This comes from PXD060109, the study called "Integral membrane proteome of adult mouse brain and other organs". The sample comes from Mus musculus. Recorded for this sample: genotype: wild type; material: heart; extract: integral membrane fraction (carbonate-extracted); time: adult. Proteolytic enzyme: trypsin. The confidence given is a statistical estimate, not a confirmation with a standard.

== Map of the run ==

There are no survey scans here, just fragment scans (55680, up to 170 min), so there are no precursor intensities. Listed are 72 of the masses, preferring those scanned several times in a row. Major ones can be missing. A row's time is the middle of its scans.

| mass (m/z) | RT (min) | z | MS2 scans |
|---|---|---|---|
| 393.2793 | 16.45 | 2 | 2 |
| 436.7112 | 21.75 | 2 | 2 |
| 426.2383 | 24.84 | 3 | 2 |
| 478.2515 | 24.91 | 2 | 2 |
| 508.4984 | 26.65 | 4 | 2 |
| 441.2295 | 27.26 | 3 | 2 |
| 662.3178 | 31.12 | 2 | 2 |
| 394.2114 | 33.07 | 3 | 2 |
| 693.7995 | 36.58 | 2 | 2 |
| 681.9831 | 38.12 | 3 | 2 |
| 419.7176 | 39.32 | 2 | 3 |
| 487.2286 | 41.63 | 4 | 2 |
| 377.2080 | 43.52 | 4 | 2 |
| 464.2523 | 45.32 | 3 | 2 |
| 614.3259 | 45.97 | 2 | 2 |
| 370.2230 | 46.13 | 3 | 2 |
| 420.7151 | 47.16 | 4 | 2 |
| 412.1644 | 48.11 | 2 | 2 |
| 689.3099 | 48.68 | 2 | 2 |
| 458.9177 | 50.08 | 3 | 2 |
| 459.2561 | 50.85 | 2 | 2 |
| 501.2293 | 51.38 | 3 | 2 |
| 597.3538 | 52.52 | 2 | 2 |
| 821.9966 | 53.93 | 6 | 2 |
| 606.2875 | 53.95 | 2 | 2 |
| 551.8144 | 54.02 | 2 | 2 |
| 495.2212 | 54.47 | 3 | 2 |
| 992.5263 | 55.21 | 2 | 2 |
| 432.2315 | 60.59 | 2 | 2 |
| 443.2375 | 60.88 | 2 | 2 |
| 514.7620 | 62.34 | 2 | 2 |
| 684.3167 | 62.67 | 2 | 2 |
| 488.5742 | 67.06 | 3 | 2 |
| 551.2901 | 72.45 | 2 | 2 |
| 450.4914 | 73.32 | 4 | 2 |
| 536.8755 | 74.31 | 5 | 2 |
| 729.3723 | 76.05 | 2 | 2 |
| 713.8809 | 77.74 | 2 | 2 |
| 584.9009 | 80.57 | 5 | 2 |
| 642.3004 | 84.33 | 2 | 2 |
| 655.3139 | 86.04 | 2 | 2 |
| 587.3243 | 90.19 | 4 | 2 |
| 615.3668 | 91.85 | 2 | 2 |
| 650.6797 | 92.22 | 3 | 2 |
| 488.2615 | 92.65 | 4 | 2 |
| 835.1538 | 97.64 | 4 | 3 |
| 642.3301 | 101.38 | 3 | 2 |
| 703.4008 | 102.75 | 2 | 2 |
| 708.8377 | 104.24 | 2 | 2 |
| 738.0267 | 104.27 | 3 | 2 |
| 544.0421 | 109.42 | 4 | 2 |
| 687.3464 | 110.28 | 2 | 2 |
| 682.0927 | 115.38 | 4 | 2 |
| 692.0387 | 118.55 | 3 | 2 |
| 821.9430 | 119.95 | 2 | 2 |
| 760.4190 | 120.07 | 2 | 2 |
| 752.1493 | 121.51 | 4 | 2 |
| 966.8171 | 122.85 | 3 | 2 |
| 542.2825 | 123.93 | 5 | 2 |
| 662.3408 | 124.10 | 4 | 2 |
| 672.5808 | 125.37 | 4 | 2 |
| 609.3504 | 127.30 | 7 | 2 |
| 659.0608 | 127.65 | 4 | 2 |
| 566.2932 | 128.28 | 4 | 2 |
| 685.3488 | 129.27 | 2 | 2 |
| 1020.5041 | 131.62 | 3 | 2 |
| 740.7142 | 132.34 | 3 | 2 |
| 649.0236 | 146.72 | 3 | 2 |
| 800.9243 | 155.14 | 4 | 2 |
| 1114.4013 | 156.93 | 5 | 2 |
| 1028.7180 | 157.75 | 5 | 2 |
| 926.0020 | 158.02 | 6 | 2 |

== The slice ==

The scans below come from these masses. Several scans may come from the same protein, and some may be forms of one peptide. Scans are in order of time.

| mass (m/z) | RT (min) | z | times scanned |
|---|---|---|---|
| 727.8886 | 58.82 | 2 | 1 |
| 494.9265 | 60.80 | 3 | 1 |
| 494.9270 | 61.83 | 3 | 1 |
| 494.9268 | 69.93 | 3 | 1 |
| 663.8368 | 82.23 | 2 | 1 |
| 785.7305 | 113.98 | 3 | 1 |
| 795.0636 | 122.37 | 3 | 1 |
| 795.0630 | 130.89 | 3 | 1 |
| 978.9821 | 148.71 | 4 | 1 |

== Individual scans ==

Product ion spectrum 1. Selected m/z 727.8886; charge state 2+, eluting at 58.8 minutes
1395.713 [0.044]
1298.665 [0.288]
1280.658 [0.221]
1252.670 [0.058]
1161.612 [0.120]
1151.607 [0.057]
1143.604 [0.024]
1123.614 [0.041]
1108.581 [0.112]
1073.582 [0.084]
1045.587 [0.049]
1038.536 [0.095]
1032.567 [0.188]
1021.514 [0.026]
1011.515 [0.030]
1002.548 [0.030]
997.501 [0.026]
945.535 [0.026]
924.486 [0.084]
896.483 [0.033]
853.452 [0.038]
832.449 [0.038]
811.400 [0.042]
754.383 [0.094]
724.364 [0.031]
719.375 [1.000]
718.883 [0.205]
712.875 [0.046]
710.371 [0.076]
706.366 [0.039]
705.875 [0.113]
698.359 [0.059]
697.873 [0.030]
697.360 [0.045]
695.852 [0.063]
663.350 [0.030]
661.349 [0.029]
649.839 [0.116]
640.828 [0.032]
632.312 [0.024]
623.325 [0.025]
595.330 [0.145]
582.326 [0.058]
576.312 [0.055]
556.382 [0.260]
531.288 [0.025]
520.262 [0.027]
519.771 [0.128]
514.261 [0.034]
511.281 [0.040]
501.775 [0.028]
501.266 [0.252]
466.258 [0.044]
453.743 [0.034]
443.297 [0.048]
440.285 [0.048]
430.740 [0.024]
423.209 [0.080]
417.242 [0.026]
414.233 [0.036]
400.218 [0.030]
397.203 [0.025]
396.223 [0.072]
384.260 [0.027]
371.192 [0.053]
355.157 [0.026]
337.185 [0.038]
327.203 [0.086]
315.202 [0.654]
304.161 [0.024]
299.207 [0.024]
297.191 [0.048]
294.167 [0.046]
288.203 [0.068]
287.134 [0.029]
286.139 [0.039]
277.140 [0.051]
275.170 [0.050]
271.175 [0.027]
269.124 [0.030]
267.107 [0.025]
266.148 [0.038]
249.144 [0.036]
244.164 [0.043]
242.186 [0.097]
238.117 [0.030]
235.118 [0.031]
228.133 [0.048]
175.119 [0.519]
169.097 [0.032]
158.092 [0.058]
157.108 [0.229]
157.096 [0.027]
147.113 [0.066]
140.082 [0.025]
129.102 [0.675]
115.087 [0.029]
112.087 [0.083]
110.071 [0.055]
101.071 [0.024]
Shortlist:
1. RHESLTSLNLER: 99%
Protein: Protein FAM162A (Fam162a, Q9D6U8)
Explained peaks: {"110.071": "Imm-H", "112.087": "Imm-R-NH3", "157.108": "y1-H2O", "158.092": "y1-NH3", "175.119": "y1", "228.133": "internal LN", "267.107": "internal HE", "277.140": "b2-NH3", "287.134": "y2-NH3", "294.167": "b2", "304.161": "y2", "397.203": "b7-H2O 2+", "400.218": "y3-NH3", "417.242": "y3", "423.209": "b3", "453.743": "b8-H2O 2+", "514.261": "y4-NH3", "519.771": "b9 2+", "531.288": "y4", "576.312": "b10 2+", "595.330": "a5", "623.325": "b5", "632.312": "b11-NH3 2+", "640.828": "b11 2+", "649.839": "y11 2+", "706.366": "b6-H2O", "718.883": "precursor-H2O 2+", "719.375": "precursor-NH3 2+", "724.364": "b6", "811.400": "b7", "832.449": "y7", "924.486": "b8", "945.535": "y8", "1021.514": "b9-NH3", "1032.567": "y9", "1038.536": "b9", "1123.614": "a10", "1143.604": "y10-H2O", "1151.607": "b10", "1161.612": "y10", "1252.670": "a11", "1280.658": "b11", "1298.665": "y11"}

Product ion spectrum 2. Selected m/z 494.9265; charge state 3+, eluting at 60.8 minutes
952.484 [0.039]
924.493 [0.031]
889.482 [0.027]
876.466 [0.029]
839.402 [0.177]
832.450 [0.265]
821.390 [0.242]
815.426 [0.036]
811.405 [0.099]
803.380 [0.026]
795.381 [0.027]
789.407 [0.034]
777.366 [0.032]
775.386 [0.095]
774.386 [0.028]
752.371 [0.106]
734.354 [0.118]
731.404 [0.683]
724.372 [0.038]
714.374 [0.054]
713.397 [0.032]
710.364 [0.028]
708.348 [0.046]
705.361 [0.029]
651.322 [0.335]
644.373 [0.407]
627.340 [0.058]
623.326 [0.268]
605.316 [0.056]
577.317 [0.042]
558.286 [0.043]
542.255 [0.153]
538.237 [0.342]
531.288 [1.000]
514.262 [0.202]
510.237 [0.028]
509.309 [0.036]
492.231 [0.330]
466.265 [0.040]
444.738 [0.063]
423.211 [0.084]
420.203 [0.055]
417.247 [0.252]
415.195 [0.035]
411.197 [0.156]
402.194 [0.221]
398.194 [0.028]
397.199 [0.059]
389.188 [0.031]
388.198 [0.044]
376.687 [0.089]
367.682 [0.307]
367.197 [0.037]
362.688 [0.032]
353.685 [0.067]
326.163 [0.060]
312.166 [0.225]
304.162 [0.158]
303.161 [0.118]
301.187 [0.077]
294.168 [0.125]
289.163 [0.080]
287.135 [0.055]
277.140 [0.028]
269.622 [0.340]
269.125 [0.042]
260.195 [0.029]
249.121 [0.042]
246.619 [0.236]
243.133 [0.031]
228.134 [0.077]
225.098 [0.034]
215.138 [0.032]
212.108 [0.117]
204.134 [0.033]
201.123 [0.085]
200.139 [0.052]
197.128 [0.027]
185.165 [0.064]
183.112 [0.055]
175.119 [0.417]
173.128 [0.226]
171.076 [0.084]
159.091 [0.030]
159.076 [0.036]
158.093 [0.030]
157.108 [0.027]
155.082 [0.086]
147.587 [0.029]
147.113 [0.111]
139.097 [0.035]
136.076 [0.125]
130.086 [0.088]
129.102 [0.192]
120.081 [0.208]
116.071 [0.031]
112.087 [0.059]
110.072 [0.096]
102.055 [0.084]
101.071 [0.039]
Relative to scan 1, this peptide measures about 28.00 Da heavier. The peaks in common include scan 1's b2, b3, y1, y2, y3, y4 and y7. Moved by the same mass: scan 1's b5 to 651.322, b6 to 752.371, b7 to 839.402, b8 to 952.484.
Shortlist:
1. RHES[Formyl]LTSLNLER: 90%
Protein: Protein FAM162A (Fam162a, Q9D6U8)
Explained peaks: {"102.055": "Imm-E", "110.072": "Imm-H", "112.087": "Imm-R-NH3", "147.587": "b2 2+", "157.108": "y1-H2O", "158.093": "y1-NH3", "173.128": "internal SL-CO", "175.119": "y1", "183.112": "internal SL-H2O", "197.128": "internal LT-H2O", "200.139": "internal LN-CO", "201.123": "internal SL", "212.108": "b3 2+", "215.138": "internal LT", "228.134": "internal LN", "243.133": "internal LE", "269.622": "b4 2+", "277.140": "b2-NH3", "287.135": "y2-NH3", "294.168": "b2", "304.162": "y2", "326.163": "b5 2+", "367.682": "b6-H2O 2+", "376.687": "b6 2+", "411.197": "b7-H2O 2+", "417.247": "y3", "420.203": "b7 2+", "423.211": "b3", "514.262": "y4-NH3", "531.288": "y4", "538.237": "b4", "623.326": "a5", "627.340": "y5-NH3", "644.373": "y5", "651.322": "b5", "713.397": "y6-H2O", "714.374": "y6-NH3", "724.372": "a6", "731.404": "y6", "734.354": "b6-H2O", "752.371": "b6", "811.405": "a7", "815.426": "y7-NH3", "821.390": "b7-H2O", "832.450": "y7", "839.402": "b7", "924.493": "a8", "952.484": "b8"}

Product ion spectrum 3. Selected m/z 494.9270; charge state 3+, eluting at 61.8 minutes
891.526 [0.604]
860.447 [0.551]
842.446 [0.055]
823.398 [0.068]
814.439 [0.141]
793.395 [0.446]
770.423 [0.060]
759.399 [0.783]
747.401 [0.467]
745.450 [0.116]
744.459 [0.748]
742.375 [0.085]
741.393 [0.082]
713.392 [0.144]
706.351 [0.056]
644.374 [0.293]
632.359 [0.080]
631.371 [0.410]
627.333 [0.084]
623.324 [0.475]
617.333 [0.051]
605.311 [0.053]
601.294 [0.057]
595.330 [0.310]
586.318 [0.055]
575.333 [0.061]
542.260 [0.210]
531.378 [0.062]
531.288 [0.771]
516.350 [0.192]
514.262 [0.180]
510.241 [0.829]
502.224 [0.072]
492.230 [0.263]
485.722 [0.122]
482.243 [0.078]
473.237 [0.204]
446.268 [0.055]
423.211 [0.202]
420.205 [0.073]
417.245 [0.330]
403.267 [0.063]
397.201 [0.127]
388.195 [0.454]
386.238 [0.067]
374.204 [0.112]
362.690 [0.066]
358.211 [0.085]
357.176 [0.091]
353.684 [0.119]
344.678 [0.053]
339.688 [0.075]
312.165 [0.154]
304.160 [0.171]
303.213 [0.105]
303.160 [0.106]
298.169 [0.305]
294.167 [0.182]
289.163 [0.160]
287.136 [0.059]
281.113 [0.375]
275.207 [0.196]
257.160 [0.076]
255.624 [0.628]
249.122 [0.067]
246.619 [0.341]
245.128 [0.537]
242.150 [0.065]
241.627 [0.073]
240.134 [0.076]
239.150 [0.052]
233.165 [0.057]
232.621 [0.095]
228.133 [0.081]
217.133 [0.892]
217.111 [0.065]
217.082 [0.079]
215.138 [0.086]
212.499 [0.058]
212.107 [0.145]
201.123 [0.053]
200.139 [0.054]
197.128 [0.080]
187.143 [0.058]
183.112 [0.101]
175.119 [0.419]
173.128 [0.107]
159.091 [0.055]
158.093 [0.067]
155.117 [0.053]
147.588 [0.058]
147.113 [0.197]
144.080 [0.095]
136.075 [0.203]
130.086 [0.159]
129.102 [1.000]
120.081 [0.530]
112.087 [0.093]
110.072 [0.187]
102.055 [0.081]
The same precursor as scan 2. A modification may sit on another residue here, which would move the fragments between the two sites. The peaks in common include scan 2's b3, b3 2+, b7 2+, y1, y2, y3, y4 and y5.
Shortlist:
1. RHESLTS[Formyl]LNLER: 90%
Protein: Protein FAM162A (Fam162a, Q9D6U8)
Explained peaks: {"102.055": "Imm-E", "110.072": "Imm-H", "112.087": "Imm-R-NH3", "147.588": "b2 2+", "158.093": "y1-NH3", "175.119": "y1", "212.107": "b3 2+", "246.619": "b4-H2O 2+", "255.624": "b4 2+", "287.136": "y2-NH3", "294.167": "b2", "303.160": "b5-H2O 2+", "304.160": "y2", "312.165": "b5 2+", "353.684": "b6-H2O 2+", "357.176": "internal NLE", "362.690": "b6 2+", "417.245": "y3", "420.205": "b7 2+", "423.211": "b3", "492.230": "b4-H2O", "510.241": "b4", "514.262": "y4-NH3", "531.288": "y4", "595.330": "a5", "605.311": "b5-H2O", "623.324": "b5", "644.374": "y5", "741.393": "y6-H2O", "742.375": "y6-NH3", "759.399": "y6", "842.446": "y7-H2O", "860.447": "y7"}

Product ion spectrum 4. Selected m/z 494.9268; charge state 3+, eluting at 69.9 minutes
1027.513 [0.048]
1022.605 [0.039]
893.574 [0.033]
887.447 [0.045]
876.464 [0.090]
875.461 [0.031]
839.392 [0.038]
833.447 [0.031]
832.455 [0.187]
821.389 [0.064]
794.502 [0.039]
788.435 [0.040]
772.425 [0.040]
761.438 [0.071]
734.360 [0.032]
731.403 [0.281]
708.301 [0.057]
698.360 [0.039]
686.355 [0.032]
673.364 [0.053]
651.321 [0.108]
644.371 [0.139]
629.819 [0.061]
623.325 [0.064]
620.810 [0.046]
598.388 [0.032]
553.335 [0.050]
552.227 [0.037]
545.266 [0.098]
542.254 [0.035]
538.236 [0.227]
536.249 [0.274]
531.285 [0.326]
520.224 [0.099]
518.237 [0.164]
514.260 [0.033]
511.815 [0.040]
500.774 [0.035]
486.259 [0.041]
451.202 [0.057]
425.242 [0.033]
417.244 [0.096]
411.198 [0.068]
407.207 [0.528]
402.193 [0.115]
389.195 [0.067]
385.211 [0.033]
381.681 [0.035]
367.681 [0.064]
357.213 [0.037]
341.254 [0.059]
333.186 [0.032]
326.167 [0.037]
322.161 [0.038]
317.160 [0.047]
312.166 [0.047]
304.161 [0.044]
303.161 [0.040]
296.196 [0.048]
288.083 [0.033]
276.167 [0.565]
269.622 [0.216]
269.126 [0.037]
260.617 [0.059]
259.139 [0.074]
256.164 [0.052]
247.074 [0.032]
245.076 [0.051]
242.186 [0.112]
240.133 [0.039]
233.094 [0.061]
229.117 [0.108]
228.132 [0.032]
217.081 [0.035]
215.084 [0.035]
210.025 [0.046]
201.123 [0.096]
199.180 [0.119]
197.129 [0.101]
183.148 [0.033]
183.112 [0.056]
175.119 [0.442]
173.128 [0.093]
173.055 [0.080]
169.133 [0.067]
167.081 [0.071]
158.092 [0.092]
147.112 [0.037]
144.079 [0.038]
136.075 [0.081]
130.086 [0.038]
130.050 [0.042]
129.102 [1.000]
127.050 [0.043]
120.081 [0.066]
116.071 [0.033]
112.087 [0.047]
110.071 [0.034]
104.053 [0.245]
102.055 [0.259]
Same precursor as scan 3, but 8 min later. A modification may sit on another residue here, which would move the fragments between the two sites. Recurring here: scan 3's y1, y2, y3, y4 and y5.
Shortlist:
1. [Formyl]-RHESLTSLNLER: 85%
2. anything else: 15%
Protein: Protein FAM162A (Fam162a, Q9D6U8)
Explained peaks: {"102.055": "Imm-E", "110.071": "Imm-H", "112.087": "Imm-R-NH3", "158.092": "y1-NH3", "175.119": "y1", "260.617": "b4-H2O 2+", "269.622": "b4 2+", "304.161": "y2", "317.160": "b5-H2O 2+", "322.161": "b2", "326.167": "b5 2+", "367.681": "b6-H2O 2+", "411.198": "b7-H2O 2+", "417.244": "y3", "451.202": "b3", "514.260": "y4-NH3", "520.224": "b4-H2O", "531.285": "y4", "538.236": "b4", "623.325": "a5", "644.371": "y5", "651.321": "b5", "731.403": "y6", "734.360": "b6-H2O", "821.389": "b7-H2O", "832.455": "y7", "839.392": "b7"}

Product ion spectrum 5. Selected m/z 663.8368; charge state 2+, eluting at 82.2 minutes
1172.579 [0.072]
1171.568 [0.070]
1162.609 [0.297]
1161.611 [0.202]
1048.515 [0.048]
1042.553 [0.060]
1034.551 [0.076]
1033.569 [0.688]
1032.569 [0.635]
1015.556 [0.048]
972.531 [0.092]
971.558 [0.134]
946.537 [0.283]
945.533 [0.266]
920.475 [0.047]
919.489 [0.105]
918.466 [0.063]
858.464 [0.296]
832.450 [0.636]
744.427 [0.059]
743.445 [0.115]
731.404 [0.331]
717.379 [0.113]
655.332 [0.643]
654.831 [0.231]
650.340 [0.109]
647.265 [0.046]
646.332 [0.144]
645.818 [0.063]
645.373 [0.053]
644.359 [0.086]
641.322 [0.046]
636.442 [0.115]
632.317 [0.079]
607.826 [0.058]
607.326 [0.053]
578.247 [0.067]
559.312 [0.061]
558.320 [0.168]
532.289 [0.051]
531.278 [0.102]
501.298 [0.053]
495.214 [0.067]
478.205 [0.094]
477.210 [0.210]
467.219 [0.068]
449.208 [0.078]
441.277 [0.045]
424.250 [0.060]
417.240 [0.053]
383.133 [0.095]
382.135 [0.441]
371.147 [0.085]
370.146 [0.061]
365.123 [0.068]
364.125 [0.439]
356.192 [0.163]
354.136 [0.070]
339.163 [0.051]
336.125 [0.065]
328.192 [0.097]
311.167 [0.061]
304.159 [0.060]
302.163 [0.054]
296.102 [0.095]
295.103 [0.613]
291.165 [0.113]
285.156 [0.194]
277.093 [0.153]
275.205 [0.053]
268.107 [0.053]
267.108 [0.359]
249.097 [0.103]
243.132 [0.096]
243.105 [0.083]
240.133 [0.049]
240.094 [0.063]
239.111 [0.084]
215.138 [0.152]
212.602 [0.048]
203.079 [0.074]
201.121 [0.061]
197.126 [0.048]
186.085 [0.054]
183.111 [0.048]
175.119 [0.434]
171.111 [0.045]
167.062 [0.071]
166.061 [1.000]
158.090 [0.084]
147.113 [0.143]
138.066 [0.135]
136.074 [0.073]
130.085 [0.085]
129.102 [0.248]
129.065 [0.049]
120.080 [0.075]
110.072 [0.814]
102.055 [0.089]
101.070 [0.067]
Against scan 2, the neutral mass is about 156.10 Da lighter. Recurring here: scan 2's y1, y2, y3, y6 and y7. Shifted by that mass: that scan's b4 to 382.135 (b3 here), b5 to 495.214 (b4 here).
Shortlist:
1. [Formyl]-HESLTSLNLER: 90%
Protein: Protein FAM162A (Fam162a, Q9D6U8)
Explained peaks: {"102.055": "Imm-E", "110.072": "Imm-H", "138.066": "a1", "158.090": "y1-NH3", "166.061": "b1", "167.062": "b1 iso1", "175.119": "y1", "183.111": "internal SL-H2O", "197.126": "internal LT-H2O", "201.121": "internal SL", "215.138": "internal LT", "243.132": "internal LE", "267.108": "a2", "277.093": "b2-H2O", "295.103": "b2", "304.159": "y2", "354.136": "a3", "364.125": "b3-H2O", "382.135": "b3", "417.240": "y3", "477.210": "b4-H2O", "495.214": "b4", "654.831": "precursor-H2O 2+", "731.404": "y6", "832.450": "y7", "945.533": "y8", "946.537": "y8 iso1", "1032.569": "y9", "1033.569": "y9 iso1", "1161.611": "y10"}

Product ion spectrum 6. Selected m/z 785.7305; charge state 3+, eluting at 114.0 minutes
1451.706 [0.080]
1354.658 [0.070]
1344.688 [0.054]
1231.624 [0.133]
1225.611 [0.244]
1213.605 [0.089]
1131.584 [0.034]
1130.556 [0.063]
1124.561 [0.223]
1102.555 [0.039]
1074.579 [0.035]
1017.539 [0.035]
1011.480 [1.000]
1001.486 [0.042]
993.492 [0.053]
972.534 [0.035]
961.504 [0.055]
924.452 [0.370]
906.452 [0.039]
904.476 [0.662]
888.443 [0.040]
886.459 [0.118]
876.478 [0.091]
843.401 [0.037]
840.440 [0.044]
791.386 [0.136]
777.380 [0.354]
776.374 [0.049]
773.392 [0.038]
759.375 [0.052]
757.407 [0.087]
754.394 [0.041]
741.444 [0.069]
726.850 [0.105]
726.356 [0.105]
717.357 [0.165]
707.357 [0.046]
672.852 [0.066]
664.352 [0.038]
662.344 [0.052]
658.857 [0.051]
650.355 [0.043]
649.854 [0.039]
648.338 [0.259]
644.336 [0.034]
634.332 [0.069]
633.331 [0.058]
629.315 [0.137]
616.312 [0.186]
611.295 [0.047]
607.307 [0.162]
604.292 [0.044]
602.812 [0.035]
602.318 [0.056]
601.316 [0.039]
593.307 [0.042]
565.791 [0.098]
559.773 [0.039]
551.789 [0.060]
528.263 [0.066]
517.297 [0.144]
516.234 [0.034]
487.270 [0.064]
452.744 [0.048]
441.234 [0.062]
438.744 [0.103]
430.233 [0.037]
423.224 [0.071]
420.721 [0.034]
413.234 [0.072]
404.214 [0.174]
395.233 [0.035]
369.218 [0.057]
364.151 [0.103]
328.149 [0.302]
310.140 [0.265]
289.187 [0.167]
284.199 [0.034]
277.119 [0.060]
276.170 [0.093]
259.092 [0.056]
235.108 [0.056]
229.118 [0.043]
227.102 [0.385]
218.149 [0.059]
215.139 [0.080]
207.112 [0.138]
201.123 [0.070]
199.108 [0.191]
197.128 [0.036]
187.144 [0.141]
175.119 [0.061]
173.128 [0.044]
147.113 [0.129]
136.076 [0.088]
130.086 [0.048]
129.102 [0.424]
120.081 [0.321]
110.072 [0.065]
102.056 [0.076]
Shortlist:
1. FKKEEEIPETISFEMLDAAK: 99%
Protein: Protein FAM162A (Fam162a, Q9D6U8)
Explained peaks: {"102.056": "Imm-E", "120.081": "Imm-F", "129.102": "y1-H2O", "130.086": "y1-NH3", "147.113": "y1", "187.144": "internal TI-CO", "197.128": "internal TI-H2O", "199.108": "internal PE-CO", "201.123": "y2-NH3", "207.112": "internal SF-CO", "215.139": "internal TI", "218.149": "y2", "227.102": "internal PE", "229.118": "internal LD", "235.108": "internal SF", "259.092": "internal EE", "276.170": "b2", "277.119": "internal FE", "289.187": "y3", "310.140": "internal PET-H2O", "328.149": "internal PET", "364.151": "internal SFE", "404.214": "y4", "441.234": "internal IPET", "452.744": "b7 2+", "517.297": "y5", "528.263": "internal PETIS", "565.791": "b9 2+", "607.307": "b10-H2O 2+", "616.312": "b10 2+", "644.336": "b5-H2O", "648.338": "y6", "662.344": "b5", "672.852": "b11 2+", "717.357": "y13-H2O 2+", "726.356": "y13 2+", "759.375": "y7-H2O", "777.380": "y7", "791.386": "b6", "876.478": "a7", "886.459": "b7-H2O", "904.476": "b7", "924.452": "y8", "1011.480": "y9", "1124.561": "y10", "1213.605": "b10-H2O", "1225.611": "y11", "1231.624": "b10", "1354.658": "y12", "1451.706": "y13"}

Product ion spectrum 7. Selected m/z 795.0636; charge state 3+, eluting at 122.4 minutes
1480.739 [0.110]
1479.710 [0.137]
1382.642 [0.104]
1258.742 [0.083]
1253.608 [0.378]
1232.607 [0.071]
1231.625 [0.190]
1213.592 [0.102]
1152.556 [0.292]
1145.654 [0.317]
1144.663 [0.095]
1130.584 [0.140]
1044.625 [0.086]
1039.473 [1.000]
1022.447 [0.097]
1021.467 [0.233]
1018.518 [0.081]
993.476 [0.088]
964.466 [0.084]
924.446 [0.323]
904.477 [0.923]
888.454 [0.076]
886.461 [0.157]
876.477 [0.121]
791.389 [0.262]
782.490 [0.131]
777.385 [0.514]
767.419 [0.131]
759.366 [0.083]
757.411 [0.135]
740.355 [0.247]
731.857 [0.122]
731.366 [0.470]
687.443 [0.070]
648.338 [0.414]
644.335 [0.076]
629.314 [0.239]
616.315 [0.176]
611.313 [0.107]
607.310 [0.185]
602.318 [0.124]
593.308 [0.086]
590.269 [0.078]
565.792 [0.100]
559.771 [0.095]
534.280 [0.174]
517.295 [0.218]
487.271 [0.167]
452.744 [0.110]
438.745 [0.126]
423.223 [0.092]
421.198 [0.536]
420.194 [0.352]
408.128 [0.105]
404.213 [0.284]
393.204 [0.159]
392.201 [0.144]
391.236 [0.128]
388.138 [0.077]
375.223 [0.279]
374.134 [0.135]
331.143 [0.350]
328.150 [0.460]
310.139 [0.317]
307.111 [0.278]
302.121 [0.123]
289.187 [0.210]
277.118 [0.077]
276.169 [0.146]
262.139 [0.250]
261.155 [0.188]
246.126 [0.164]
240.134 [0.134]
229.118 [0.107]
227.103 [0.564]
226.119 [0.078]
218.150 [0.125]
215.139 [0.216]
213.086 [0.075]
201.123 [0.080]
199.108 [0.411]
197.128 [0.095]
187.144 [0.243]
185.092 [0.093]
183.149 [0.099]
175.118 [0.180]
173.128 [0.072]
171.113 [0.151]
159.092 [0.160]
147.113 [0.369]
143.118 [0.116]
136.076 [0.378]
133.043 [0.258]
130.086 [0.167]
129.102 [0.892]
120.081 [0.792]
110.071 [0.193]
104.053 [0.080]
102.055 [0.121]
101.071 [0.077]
Compared with scan 6, the neutral mass is about 28.00 Da heavier. Recurring here: that scan's y1, y2, y3, y4, y5, y6, y7 and y8. Moved by the same mass: that scan's y9 to 1039.473, y10 to 1152.556, y11 to 1253.608, y12 to 1382.642, y13 to 1479.710.
Shortlist:
1. FKKEEEIPETIS[Formyl]FEMLDAAK: 90%
Protein: Protein FAM162A (Fam162a, Q9D6U8)
Explained peaks: {"102.055": "Imm-E", "104.053": "Imm-M", "120.081": "Imm-F", "129.102": "y1-H2O", "130.086": "y1-NH3", "147.113": "y1", "187.144": "internal TI-CO", "197.128": "internal TI-H2O", "199.108": "internal PE-CO", "201.123": "y2-NH3", "215.139": "internal TI", "218.150": "y2", "227.103": "internal PE", "229.118": "internal IS[Formyl]", "276.169": "b2", "277.118": "internal FE", "289.187": "y3", "310.139": "internal PET-H2O", "328.150": "internal PET", "404.213": "y4", "452.744": "b7 2+", "517.295": "y5", "565.792": "b9 2+", "607.310": "b10-H2O 2+", "616.315": "b10 2+", "644.335": "b5-H2O", "648.338": "y6", "740.355": "y13 2+", "759.366": "y7-H2O", "777.385": "y7", "791.389": "b6", "876.477": "a7", "886.461": "b7-H2O", "904.477": "b7", "924.446": "y8", "1021.467": "y9-H2O", "1022.447": "y9-NH3", "1039.473": "y9", "1130.584": "b9", "1152.556": "y10", "1213.592": "b10-H2O", "1231.625": "b10", "1253.608": "y11", "1382.642": "y12", "1479.710": "y13"}

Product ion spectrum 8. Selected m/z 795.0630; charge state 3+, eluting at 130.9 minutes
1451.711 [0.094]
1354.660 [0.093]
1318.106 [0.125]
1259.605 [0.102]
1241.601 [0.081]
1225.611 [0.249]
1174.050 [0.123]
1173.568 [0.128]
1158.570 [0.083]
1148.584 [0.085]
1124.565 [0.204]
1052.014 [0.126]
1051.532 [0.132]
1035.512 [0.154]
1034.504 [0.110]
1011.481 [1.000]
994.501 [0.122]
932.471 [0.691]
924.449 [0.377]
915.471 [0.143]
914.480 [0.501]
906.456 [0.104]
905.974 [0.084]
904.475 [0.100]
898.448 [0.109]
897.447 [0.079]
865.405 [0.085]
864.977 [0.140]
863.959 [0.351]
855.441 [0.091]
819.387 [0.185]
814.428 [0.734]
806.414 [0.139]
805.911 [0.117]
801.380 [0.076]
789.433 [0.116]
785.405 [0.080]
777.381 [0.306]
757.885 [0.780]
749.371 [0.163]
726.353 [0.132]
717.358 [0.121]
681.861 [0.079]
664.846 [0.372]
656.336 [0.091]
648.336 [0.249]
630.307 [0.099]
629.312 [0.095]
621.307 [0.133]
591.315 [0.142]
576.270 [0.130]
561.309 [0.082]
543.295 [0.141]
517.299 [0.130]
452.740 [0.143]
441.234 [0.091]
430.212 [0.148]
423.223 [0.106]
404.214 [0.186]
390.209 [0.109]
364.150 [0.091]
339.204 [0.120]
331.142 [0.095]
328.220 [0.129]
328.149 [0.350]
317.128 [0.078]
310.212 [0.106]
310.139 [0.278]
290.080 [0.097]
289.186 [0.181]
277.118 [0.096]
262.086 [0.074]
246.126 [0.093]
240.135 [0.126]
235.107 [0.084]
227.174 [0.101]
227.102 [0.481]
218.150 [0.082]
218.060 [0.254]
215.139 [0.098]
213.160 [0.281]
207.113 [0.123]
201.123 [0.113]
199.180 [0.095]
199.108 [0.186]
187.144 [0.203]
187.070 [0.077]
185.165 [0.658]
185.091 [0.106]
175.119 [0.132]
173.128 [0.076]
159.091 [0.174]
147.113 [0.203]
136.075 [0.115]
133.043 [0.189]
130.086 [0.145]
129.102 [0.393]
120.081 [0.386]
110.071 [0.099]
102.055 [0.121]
The same precursor as scan 7, but 9 min later. A modification may sit on another residue here, which would move the fragments between the two sites. Shared peaks include scan 7's y1, y2, y3, y4, y5, y6, y7 and y8.
Shortlist:
1. FK[Formyl]KEEEIPETISFEMLDAAK: 55%
2. FKK[Formyl]EEEIPETISFEMLDAAK: 20%
3. [Formyl]-FKKEEEIPETISFEMLDAAK: 10%
These differ only in where the modification sits.
Protein: Protein FAM162A (Fam162a, Q9D6U8)
Explained peaks (best match): {"102.055": "Imm-E", "120.081": "Imm-F", "129.102": "y1-H2O", "130.086": "y1-NH3", "147.113": "y1", "201.123": "y2-NH3", "218.150": "y2", "289.186": "y3", "310.139": "internal PET-H2O", "328.149": "internal PET", "364.150": "internal SFE", "404.214": "y4", "441.234": "internal IPET", "517.299": "y5", "543.295": "b4-H2O", "561.309": "b4", "621.307": "b10-H2O 2+", "630.307": "b10 2+", "648.336": "y6", "717.358": "y13-H2O 2+", "726.353": "y13 2+", "777.381": "y7", "801.380": "b6-H2O", "819.387": "b6", "904.475": "a7", "924.449": "y8", "932.471": "b7", "1011.481": "y9", "1124.565": "y10", "1158.570": "b9", "1225.611": "y11", "1241.601": "b10-H2O", "1259.605": "b10", "1354.660": "y12", "1451.711": "y13"}

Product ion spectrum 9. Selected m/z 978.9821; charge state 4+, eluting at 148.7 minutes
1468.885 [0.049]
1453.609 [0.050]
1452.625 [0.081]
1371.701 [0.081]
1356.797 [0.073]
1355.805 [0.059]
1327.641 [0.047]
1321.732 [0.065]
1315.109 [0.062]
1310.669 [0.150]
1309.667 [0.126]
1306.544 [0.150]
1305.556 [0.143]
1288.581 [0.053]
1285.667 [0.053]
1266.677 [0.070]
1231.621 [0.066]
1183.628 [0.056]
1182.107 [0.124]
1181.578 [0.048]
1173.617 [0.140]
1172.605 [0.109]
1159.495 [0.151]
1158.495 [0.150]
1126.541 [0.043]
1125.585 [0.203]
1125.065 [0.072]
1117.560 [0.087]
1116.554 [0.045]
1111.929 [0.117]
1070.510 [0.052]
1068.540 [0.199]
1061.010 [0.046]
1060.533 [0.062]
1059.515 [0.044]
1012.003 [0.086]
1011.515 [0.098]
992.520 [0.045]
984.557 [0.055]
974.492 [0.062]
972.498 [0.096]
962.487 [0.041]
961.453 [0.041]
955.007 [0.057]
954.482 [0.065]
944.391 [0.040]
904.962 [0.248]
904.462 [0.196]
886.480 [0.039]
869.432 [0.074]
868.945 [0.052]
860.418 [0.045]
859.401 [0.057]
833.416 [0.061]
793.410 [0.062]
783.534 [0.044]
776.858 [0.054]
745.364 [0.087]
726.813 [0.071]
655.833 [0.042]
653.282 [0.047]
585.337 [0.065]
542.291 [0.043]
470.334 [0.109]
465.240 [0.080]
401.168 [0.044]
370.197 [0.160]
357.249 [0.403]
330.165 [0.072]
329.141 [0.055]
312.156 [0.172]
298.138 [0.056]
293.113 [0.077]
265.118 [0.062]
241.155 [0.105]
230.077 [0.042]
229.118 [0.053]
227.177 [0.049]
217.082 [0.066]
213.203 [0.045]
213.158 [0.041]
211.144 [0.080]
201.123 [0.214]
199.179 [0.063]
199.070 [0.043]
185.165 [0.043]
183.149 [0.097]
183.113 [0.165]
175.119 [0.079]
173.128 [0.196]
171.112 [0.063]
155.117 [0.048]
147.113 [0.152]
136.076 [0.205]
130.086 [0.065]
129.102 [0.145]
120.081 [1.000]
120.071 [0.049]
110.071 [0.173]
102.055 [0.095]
Shortlist:
1. TGVGINN[Deamidated]GDDVDFFVLLDNVAAEQVHSLLNC[Carbamidomethyl]PALER: 75%
2. anything else: 25%
Protein: Lysophosphatidic acid phosphatase type 6 (Acp6, Q8BP40), if the peptide is right
Explained peaks: {"102.055": "Imm-E", "110.071": "Imm-H", "120.081": "Imm-F", "175.119": "y1", "542.291": "b6", "585.337": "y5", "745.364": "y6", "833.416": "y14 2+", "859.401": "y7", "860.418": "y15-NH3 2+", "868.945": "y15 2+", "904.462": "y16 2+", "904.962": "y16 2+ iso1", "944.391": "b10", "954.482": "y8-H2O", "972.498": "y8", "974.492": "precursor-H2O 4+", "1059.515": "y19-H2O 2+", "1068.540": "y19 2+", "1116.554": "y20-NH3 2+", "1125.065": "y20 2+", "1158.495": "b12", "1159.495": "b12 iso1", "1172.605": "y10", "1173.617": "y10 iso1", "1305.556": "b13", "1309.667": "y11", "1310.669": "y11 iso1", "1452.625": "b14"}

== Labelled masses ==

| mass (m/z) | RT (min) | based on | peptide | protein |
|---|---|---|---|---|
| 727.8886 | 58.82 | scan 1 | RHESLTSLNLER | Fam162a |
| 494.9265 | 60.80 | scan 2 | RHES[Formyl]LTSLNLER | Fam162a |
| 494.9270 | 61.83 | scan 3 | RHESLTS[Formyl]LNLER | Fam162a |
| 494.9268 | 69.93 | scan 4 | [Formyl]-RHESLTSLNLER | Fam162a |
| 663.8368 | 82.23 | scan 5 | [Formyl]-HESLTSLNLER | Fam162a |
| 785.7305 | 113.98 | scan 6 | FKKEEEIPETISFEMLDAAK | Fam162a |
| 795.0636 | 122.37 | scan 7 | FKKEEEIPETIS[Formyl]FEMLDAAK | Fam162a |
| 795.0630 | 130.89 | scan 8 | FK[Formyl]KEEEIPETISFEMLDAAK (site uncertain) | Fam162a |
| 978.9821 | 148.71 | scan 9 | TGVGINN[Deamidated]GDDVDFFVLLDNVAAEQVHSLLNC[Carbamidomethyl]PALER (uncertain) | Acp6, if the peptide is right |

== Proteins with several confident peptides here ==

- Scans 1, 2, 3, 4, 5, 6, 7 and 8: 3 peptides of Protein FAM162A (Fam162a, Q9D6U8). These scans cover residues 78-97 and 129-140 of its 155 residues.